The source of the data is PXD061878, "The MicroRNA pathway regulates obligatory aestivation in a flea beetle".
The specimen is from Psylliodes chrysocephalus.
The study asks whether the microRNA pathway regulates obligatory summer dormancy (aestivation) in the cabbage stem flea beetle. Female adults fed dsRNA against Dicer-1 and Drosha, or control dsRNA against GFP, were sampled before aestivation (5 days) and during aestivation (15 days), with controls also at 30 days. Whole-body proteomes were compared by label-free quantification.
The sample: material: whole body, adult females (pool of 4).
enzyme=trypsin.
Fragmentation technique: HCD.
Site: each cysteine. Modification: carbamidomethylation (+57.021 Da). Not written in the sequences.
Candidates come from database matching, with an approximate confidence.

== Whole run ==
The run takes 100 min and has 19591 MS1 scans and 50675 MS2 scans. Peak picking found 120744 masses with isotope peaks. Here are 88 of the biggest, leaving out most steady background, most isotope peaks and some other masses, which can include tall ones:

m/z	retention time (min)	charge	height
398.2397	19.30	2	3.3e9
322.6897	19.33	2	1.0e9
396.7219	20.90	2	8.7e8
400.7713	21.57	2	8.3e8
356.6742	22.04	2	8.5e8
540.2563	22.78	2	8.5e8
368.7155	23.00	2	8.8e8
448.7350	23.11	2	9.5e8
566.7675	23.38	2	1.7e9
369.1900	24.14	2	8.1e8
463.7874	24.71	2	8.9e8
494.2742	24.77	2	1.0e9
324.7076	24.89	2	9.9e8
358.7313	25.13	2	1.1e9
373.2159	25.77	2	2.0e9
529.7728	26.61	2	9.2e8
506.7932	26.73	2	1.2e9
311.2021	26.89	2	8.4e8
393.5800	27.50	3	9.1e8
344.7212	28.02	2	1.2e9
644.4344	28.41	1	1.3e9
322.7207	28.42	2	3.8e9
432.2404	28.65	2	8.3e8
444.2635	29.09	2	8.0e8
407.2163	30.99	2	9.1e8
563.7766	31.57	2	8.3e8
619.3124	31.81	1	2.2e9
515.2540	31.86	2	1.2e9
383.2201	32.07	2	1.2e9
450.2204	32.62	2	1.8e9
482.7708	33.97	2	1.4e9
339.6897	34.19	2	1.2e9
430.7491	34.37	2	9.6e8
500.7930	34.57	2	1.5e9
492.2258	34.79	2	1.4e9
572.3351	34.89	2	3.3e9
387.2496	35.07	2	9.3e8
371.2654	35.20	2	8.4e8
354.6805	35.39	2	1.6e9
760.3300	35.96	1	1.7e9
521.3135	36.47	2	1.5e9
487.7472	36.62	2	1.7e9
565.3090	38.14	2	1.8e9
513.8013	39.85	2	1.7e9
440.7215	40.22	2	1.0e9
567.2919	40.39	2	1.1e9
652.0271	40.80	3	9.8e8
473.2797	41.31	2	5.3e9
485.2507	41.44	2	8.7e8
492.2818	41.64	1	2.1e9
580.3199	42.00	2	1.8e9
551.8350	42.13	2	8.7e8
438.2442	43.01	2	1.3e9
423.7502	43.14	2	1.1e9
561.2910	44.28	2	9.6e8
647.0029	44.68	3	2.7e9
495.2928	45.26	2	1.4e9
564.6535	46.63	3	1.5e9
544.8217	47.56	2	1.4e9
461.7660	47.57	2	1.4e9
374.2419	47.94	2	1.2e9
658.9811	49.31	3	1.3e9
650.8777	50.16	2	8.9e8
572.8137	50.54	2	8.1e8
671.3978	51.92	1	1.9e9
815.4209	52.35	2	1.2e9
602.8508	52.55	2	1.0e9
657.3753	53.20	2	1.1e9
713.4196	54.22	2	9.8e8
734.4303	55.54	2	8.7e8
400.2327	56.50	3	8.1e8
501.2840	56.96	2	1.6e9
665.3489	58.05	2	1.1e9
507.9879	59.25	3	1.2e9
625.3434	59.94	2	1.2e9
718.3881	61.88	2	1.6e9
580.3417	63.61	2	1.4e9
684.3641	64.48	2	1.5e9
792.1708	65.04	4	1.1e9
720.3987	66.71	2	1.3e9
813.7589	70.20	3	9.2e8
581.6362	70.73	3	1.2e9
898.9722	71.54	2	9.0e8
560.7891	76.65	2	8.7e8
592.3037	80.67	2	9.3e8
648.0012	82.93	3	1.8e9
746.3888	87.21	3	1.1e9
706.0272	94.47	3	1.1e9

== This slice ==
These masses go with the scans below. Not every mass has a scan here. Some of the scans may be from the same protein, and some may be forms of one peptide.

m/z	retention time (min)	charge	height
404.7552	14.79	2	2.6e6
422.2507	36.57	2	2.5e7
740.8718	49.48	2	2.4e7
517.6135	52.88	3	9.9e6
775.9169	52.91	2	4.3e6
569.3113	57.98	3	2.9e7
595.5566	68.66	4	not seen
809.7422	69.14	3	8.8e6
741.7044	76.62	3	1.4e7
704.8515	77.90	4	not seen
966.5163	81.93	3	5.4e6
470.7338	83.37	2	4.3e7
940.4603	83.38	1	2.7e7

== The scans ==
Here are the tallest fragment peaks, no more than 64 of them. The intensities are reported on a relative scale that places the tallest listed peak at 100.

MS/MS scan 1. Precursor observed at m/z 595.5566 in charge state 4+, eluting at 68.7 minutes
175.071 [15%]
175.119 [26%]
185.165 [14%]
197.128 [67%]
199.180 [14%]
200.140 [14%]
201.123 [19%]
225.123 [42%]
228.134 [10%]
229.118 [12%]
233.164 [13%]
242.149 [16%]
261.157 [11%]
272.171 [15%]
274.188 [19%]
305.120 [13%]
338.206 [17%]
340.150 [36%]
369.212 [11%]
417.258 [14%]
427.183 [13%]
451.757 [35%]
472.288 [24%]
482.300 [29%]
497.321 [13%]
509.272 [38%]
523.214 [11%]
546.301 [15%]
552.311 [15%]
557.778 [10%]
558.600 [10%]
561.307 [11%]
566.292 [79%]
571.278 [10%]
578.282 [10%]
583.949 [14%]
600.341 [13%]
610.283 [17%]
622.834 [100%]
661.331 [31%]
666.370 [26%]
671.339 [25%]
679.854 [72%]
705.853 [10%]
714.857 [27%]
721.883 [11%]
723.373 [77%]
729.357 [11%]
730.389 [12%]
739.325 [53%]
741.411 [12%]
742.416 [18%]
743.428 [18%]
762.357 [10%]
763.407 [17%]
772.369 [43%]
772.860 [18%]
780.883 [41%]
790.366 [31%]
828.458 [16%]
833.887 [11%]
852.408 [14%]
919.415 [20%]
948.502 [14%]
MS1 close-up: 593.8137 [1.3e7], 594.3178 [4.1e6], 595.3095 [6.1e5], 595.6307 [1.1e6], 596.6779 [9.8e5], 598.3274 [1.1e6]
Assignments:
  772.369 b6-H2O
  661.331 b5
  790.366 b6
  666.370 y11 2+
  175.119 y1
  472.288 y4
  919.415 b7
  828.458 y7
  546.301 b4
  272.171 y2
  552.311 y9 2+
  417.258 b3
  600.341 y5
  730.389 y12 2+
  721.883 y12-NH3 2+
  228.134 y4-NH3 2+
Sequence: RLFEDEEQDLFKDLQSLPR with an M+1 precursor
Confidence: 99%

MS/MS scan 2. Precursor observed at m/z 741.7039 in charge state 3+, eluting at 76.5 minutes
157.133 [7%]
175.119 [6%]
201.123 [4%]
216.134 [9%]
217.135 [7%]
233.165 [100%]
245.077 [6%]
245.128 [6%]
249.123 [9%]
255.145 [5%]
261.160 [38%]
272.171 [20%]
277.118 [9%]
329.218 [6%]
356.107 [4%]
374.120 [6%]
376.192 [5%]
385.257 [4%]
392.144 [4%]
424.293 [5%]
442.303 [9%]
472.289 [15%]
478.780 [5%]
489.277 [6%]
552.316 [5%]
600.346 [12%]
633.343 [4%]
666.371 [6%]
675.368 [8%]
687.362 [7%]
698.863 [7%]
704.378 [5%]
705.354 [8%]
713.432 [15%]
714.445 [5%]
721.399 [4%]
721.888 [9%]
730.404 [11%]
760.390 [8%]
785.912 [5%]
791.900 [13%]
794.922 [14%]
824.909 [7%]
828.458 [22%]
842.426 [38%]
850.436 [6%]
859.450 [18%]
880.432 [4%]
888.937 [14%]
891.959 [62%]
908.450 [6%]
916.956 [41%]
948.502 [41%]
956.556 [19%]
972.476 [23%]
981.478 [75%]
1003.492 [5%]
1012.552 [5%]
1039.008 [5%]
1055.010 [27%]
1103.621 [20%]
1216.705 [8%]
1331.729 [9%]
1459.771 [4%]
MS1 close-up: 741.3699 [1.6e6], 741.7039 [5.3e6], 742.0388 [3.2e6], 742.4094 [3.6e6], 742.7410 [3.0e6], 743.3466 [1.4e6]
Assignments:
  233.165 a2
  981.478 y16 2+
  916.956 y15 2+
  261.160 b2
  1055.010 y17 2+
  972.476 y16-H2O 2+
  828.458 y7
  272.171 y2
  1103.621 y9
  956.556 y8
  859.450 y14 2+
  472.289 y4
  713.432 y6
  794.922 y13 2+
  600.346 y5
  730.404 y12 2+
  249.123 internal FE-CO
  1331.729 y11
  721.888 y12-NH3 2+
  277.118 internal FE
  1216.705 y10
  175.119 y1
  245.077 internal ED
  666.371 y11 2+
  850.436 y14-H2O 2+
  374.120 internal EDE
  908.450 y15-NH3 2+
  552.316 y9 2+
  255.145 y2-NH3
  785.912 y13-H2O 2+
  478.780 y8 2+
  356.107 internal EDE-H2O
  385.257 y3
  201.123 internal SL
  392.144 internal FED
  721.399 y12-H2O 2+
Sequence: LFEDEEQDLFKDLQSLPR with an M+1 precursor
Confidence: 99%

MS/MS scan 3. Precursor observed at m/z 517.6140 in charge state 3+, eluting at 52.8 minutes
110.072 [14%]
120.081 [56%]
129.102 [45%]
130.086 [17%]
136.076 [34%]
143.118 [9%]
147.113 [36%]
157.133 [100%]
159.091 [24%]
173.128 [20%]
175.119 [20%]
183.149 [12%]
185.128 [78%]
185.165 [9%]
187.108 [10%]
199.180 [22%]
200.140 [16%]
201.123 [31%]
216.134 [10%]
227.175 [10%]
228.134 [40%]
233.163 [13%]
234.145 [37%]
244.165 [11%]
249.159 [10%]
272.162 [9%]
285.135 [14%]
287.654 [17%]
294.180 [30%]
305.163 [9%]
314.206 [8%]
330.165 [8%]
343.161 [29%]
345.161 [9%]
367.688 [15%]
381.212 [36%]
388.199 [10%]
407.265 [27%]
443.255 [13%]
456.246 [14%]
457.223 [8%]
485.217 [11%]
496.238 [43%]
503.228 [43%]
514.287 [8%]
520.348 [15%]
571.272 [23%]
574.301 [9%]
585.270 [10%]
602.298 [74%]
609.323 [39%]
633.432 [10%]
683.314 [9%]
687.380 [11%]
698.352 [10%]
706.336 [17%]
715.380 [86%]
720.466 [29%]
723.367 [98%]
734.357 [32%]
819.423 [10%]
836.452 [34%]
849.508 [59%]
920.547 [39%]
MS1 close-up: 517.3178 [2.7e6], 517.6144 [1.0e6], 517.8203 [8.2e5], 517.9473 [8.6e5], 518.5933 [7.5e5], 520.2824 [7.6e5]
Assignments:
  723.367 y6
  715.380 b6
  602.298 b5
  120.081 immonium F
  129.102 y1-H2O
  503.228 b4
  496.238 y4
  228.134 internal IN
  609.323 y5
  234.145 y2
  147.113 y1
  381.212 y3
  836.452 y7
  343.161 internal QDV
  199.180 internal LI-CO
  130.086 y1-NH3
  706.336 y6-NH3
  200.140 internal IN-CO
  456.246 internal QDVL
  687.380 a6
  485.217 b4-H2O
  698.352 b6-NH3
  388.199 b3
  216.134 y2-H2O
  227.175 internal LI
  819.423 y7-NH3
  585.270 b5-NH3
  305.163 y5 2+
  574.301 a5
Sequence: KMQDVLINLDFSK
Confidence: 99%

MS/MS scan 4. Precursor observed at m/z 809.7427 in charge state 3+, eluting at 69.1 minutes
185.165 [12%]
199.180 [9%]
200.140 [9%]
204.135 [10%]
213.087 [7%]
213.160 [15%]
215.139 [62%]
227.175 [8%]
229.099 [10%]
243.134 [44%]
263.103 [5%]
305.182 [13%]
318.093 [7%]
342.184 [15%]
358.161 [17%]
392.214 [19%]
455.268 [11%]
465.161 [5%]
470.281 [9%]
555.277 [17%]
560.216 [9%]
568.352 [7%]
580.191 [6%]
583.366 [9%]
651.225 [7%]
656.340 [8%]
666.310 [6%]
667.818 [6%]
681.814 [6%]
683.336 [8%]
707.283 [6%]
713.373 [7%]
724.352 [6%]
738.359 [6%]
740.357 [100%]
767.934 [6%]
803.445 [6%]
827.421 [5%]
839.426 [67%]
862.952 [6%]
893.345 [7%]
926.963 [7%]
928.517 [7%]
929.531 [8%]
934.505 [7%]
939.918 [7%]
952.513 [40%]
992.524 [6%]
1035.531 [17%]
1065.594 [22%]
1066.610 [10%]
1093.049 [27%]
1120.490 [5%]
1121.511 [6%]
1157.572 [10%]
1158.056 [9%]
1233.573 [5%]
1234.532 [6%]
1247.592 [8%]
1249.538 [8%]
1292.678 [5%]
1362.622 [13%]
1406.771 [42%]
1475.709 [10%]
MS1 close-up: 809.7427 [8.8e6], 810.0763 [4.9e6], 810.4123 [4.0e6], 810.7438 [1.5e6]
Assignments:
  740.357 y7
  839.426 y8
  215.139 a2
  243.134 b2
  1406.771 y13
  952.513 y9
  1093.049 y20 2+
  1065.594 y10
  392.214 y4
  1035.531 y19 2+
  358.161 b3
  555.277 y5
  342.184 internal PMI
  213.160 internal LV
  305.182 y3
  1362.622 b12
  185.165 internal LV-CO
  455.268 internal PMIL
  1157.572 y21 2+
  229.099 internal PM
  204.135 y2
  1475.709 b13
  560.216 b5
  470.281 internal KPMI
  200.140 internal AK
  199.180 internal IL-CO
  683.336 y6
  1249.538 b11
  227.175 internal IL
  934.505 y17 2+
  893.345 b8
  318.093 internal DSD
  568.352 internal PMILL
  767.934 y14 2+
  666.310 y6-NH3
  738.359 b13 2+
  707.283 b6
  681.814 b12 2+
  1292.678 y12-NH3
  263.103 internal DF
  465.161 internal DSDF
Sequence: LEDSDFDAKPMILLVGQYSTGK
Confidence: 99%

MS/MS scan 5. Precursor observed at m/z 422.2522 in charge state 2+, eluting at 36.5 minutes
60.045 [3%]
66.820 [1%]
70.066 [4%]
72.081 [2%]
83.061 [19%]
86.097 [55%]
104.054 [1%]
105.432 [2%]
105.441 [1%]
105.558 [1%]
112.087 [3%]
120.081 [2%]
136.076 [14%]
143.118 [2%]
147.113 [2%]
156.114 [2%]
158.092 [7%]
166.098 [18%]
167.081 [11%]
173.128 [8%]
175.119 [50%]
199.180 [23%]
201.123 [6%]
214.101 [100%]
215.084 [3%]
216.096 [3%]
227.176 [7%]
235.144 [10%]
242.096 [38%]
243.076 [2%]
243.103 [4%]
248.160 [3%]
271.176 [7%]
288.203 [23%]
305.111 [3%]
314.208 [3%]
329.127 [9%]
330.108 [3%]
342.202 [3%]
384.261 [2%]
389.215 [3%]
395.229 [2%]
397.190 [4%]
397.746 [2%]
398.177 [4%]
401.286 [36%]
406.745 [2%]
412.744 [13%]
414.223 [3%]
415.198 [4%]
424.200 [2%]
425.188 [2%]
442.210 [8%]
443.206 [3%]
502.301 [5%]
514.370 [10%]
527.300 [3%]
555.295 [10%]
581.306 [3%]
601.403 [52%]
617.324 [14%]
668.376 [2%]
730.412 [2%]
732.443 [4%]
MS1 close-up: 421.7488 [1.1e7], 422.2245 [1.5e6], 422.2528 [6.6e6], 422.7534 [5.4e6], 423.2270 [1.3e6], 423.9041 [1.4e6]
Assignments:
  86.097 immonium L/I
  175.119 y1
  199.180 a2
  617.324 y5
  227.176 b2
  158.092 y1-NH3
  502.301 y4
  112.087 immonium R-NH3
  389.215 y3
  342.202 b3
  314.208 a3
  72.081 immonium V
  730.412 y6
Sequence: LLDIVDR
Confidence: 99%

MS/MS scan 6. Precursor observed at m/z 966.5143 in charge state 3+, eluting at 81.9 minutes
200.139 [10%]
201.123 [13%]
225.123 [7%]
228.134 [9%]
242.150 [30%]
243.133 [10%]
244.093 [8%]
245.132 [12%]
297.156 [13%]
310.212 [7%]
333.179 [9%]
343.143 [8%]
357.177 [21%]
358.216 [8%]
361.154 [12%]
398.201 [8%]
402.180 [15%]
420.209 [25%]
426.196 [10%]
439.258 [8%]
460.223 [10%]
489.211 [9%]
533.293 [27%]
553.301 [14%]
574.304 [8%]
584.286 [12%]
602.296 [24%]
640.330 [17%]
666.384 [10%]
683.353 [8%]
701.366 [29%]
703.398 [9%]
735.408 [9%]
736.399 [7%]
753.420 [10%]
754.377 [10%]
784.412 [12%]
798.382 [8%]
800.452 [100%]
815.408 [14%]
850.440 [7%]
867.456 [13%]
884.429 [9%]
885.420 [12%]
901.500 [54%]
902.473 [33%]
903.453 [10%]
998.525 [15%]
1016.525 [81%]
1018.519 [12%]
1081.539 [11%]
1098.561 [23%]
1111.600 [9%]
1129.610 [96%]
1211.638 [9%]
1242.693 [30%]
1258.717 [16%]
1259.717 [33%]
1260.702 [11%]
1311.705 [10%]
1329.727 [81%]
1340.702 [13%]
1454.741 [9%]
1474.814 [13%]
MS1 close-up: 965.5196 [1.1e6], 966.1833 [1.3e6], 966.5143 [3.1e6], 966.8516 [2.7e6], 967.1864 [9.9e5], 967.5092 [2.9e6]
Assignments:
  800.452 y8
  1129.610 y11
  1016.525 y10
  1329.727 y13
  901.500 y9
  242.150 b2
  1242.693 y12
  701.366 b6
  533.293 y5
  420.209 y4
  602.296 b5
  1098.561 b10
  357.177 internal LEN
  402.180 b3
  815.408 b7
  553.301 internal PVLEN
  201.123 internal SL
  584.286 b5-H2O
  885.420 b8-NH3
  361.154 internal CSL
  1081.539 b10-NH3
  200.139 internal NI-CO
  460.223 internal CSLV
  243.133 internal LE
  1311.705 y13-H2O
  666.384 internal PVLENI
  228.134 internal NI
  884.429 b8-H2O
  703.398 y7
  1111.600 y11-H2O
  489.211 b4
  1211.638 b11
  1454.741 b13
  333.179 y3
  244.093 internal EN
  439.258 internal PVLE
  683.353 b6-H2O
  574.304 a5
  398.201 internal VNSP
  798.382 b7-NH3
  343.143 internal CSL-H2O
  310.212 internal PVL
  225.123 b2-NH3
Sequence: LQCSLVNSPVLENISIIDTPGILSGEK with an M+1 precursor
Confidence: 98%

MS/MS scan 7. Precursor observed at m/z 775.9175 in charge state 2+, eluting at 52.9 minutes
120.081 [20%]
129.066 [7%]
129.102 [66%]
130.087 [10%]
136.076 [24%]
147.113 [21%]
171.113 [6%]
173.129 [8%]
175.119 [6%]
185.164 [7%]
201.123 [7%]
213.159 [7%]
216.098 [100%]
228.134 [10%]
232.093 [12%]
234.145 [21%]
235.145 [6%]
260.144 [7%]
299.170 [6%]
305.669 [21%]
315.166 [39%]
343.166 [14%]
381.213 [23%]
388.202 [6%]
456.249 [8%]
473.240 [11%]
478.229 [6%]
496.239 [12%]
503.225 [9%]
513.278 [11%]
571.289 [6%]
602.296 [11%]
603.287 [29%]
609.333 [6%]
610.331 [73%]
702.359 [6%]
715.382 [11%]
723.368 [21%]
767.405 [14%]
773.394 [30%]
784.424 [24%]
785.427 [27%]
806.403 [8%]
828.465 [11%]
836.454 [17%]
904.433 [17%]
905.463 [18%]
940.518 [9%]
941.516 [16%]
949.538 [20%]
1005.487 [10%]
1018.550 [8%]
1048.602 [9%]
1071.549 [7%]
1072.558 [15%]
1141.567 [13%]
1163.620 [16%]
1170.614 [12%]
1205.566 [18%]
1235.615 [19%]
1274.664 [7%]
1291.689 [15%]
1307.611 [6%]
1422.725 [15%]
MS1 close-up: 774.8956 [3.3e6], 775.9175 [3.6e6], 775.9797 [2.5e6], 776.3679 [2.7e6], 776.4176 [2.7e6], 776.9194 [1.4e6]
The same neutral mass as scan 3, at another charge and at about the same time. The peaks in common include that scan's b6, y1, y2, y3, y4, y5, y6 and y7.
Assignments:
  129.102 y1-H2O
  381.213 y3
  147.113 y1
  723.368 y6
  234.145 y2
  949.538 y8
  120.081 immonium F
  836.454 y7
  1163.620 y10
  1291.689 y11
  1422.725 y12
  767.405 p-NH3 2+
  496.239 y4
  1170.614 b10
  828.465 b7
  602.296 b5
  715.382 b6
  130.087 y1-NH3
  1048.602 y9
  503.225 b4
  1274.664 y11-NH3
  260.144 b2
  388.202 b3
  478.229 y4-H2O
  609.333 y5
Sequence: KMQDVLINLDFSK
Confidence: 99%
Probably co-isolated: TNVYMGVPTIYYK (2+), giving b2 216.098, b3 315.166, y3 473.240, y6 784.424, y8 940.518, y9 1071.549

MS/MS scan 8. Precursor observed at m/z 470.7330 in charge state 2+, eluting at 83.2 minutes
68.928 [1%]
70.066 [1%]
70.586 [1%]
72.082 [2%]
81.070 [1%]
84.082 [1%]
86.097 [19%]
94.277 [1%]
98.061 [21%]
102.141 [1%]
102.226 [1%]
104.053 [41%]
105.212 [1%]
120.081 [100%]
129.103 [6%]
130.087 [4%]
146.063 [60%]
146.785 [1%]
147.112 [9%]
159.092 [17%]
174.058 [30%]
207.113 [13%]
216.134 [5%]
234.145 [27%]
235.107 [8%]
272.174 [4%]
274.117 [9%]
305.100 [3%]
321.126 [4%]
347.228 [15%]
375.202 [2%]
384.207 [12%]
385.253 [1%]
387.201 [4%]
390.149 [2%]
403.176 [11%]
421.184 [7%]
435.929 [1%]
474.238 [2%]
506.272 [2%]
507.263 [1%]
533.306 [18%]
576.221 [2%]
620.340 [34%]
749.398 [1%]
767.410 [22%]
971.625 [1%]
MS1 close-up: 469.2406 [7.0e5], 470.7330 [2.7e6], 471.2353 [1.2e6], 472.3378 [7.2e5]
Assignments:
  120.081 immonium F
  146.063 a1
  104.053 immonium M
  620.340 y5
  174.058 b1
  234.145 y2
  767.410 y6
  86.097 immonium L/I
  533.306 y4
  159.092 immonium W
  347.228 y3
  207.113 internal FS-CO
  384.207 y6 2+
  403.176 internal FSW-H2O
  147.112 y1
  274.117 internal SW
  235.107 internal FS
  421.184 internal FSW
  129.103 y1-H2O
  216.134 y2-H2O
  130.087 y1-NH3
  321.126 b2
  387.201 internal SWL
  390.149 b3-H2O
  375.202 y6-H2O 2+
  84.082 immonium K-NH3
  749.398 y6-H2O
Sequence: (+42.01)-MFSWLSK
Confidence: 99%

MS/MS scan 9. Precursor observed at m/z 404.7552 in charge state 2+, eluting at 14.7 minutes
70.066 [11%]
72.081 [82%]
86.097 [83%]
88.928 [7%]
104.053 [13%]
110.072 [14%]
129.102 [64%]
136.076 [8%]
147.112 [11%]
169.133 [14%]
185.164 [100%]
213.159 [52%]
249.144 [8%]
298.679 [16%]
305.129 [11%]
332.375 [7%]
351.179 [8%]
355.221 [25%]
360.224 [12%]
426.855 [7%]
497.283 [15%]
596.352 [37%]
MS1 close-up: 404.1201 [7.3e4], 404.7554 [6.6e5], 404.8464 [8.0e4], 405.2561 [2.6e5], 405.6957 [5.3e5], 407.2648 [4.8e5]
Assignments:
  185.164 a2
  86.097 immonium L/I
  72.081 immonium V
  129.102 y1-H2O
  213.159 b2
  596.352 y5
  355.221 y6 2+
  298.679 y5 2+
  497.283 y4
  110.072 immonium H
  360.224 y3
  147.112 y1
  351.179 internal VHN
  249.144 y4 2+
Sequence: VLVHNVK
Confidence: 98%

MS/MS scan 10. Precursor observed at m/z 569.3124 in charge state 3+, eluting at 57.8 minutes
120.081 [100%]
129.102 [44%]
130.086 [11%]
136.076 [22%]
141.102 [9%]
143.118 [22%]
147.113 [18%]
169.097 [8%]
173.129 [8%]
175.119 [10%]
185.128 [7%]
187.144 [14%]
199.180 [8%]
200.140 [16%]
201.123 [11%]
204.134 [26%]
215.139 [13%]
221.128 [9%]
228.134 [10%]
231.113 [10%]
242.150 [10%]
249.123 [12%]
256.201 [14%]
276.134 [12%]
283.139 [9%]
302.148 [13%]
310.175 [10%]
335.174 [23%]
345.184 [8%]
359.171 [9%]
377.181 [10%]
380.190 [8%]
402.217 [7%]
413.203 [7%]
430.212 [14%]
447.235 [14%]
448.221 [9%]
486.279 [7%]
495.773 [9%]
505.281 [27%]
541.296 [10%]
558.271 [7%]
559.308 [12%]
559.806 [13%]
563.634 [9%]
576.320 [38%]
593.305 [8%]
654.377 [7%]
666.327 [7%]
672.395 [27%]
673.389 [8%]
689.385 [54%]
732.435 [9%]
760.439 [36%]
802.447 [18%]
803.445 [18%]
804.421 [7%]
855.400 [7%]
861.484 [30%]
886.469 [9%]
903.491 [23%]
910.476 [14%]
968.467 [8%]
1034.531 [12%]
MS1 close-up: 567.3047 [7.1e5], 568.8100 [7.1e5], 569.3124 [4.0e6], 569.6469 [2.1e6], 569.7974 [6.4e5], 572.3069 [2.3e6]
Assignments:
  129.102 y1-H2O
  672.395 b6
  903.491 y7
  136.076 immonium Y
  803.445 y6 13C
  802.447 y6
  147.113 y1
  447.235 y3
  430.212 y3-NH3
  1034.531 y8
  559.308 b5
  130.086 y1-NH3
  310.175 y2
  541.296 b5-H2O
  563.634 p-NH3 3+
  886.469 b8-H2O
  380.190 internal LEH
  345.184 y5 2+
  402.217 b7 2+
  654.377 b6-H2O
  558.271 y4-H2O
Sequence: KLSETIMTILEHYK
Confidence: 99%
Probably co-isolated: GAFTAIAGLMGK (2+), giving y2 204.134, b3 276.134, y3 335.174, b4 377.181, b5 448.221, y5 505.281, y6 576.320, y8 760.439, y9 861.484

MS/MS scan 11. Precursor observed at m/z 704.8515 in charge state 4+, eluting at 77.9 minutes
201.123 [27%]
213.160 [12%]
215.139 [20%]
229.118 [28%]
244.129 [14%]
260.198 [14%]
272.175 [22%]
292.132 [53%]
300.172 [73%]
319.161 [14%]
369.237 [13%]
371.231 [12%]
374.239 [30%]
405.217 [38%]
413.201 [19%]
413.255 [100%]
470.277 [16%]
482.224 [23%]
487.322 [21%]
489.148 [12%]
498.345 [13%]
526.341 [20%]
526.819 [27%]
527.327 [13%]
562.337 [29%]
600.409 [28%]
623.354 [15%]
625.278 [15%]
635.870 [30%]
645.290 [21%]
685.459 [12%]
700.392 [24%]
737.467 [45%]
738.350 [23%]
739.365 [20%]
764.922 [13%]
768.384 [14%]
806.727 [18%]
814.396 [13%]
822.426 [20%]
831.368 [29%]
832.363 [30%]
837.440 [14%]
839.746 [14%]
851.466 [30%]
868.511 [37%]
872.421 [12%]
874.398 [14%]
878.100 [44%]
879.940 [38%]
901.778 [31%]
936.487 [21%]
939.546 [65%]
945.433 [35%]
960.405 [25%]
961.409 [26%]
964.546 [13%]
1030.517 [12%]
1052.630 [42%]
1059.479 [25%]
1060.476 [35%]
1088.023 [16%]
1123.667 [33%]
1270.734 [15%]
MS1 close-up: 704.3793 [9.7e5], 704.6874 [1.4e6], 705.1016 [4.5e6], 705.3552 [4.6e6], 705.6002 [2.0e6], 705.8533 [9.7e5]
Assignments:
  939.546 y8
  737.467 y6
  878.100 y23 3+
  1052.630 y9
  879.940 y15 2+
  868.511 y7
  945.433 b9
  1123.667 y10
  901.778 y24 3+
  374.239 y3
  635.870 y11 2+
  562.337 y10 2+
  229.118 internal LD
  600.409 y5
  201.123 internal LD-CO
  526.819 y9 2+
  700.392 y12 2+
  936.487 y16 2+
  487.322 y4
  739.365 b7-H2O
  822.426 y14 2+
  806.727 y21 3+
  1088.023 y19 2+
  470.277 y8 2+
  1270.734 y11
  768.384 y20 3+
  260.198 y2
  244.129 internal DK
  839.746 y22 3+
  764.922 y13 2+
  814.396 b8
  369.237 y6 2+
  489.148 internal DDEE
  1030.517 y18 2+
Sequence: LADVDKDGMLDDEEFALAMHLINIK
Confidence: 99%

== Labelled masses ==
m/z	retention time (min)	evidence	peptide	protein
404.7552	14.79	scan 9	VLVHNVK	60S ribosomal protein L32 (A0A9P0CKQ2)
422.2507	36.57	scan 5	LLDIVDR	Achaete scute target 1 (A0A9P0CJ58)
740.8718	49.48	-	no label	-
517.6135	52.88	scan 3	KMQDVLINLDFSK	Achaete scute target 1 (A0A9P0CJ58)
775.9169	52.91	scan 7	KMQDVLINLDFSK	Achaete scute target 1 (A0A9P0CJ58)
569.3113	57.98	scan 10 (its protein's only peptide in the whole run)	KLSETIMTILEHYK	Uncharacterized protein (A0A9P0CNP4) (rests on one peptide)
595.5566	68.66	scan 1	RLFEDEEQDLFKDLQSLPR with an M+1 precursor	Achaete scute target 1 (A0A9P0CJ58)
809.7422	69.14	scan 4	LEDSDFDAKPMILLVGQYSTGK	Achaete scute target 1 (A0A9P0CJ58)
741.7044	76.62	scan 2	LFEDEEQDLFKDLQSLPR with an M+1 precursor	Achaete scute target 1 (A0A9P0CJ58)
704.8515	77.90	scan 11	LADVDKDGMLDDEEFALAMHLINIK	Achaete scute target 1 (A0A9P0CJ58)
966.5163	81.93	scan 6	LQCSLVNSPVLENISIIDTPGILSGEK with an M+1 precursor	Achaete scute target 1 (A0A9P0CJ58)
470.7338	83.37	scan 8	(+42.01)-MFSWLSK	Achaete scute target 1 (A0A9P0CJ58)
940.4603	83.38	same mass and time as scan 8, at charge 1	(+42.01)-MFSWLSK	Achaete scute target 1 (A0A9P0CJ58)

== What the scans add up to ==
- Scans 1, 2, 3, 4, 5, 6, 7, 8 and 11: 8 peptides of Achaete scute target 1 (PSYICH_LOCUS4680, A0A9P0CJ58). These scans cover residues 1-7, 47-68, 133-159, 266-284, 355-367, 375-381 and 503-527 of its 547 residues.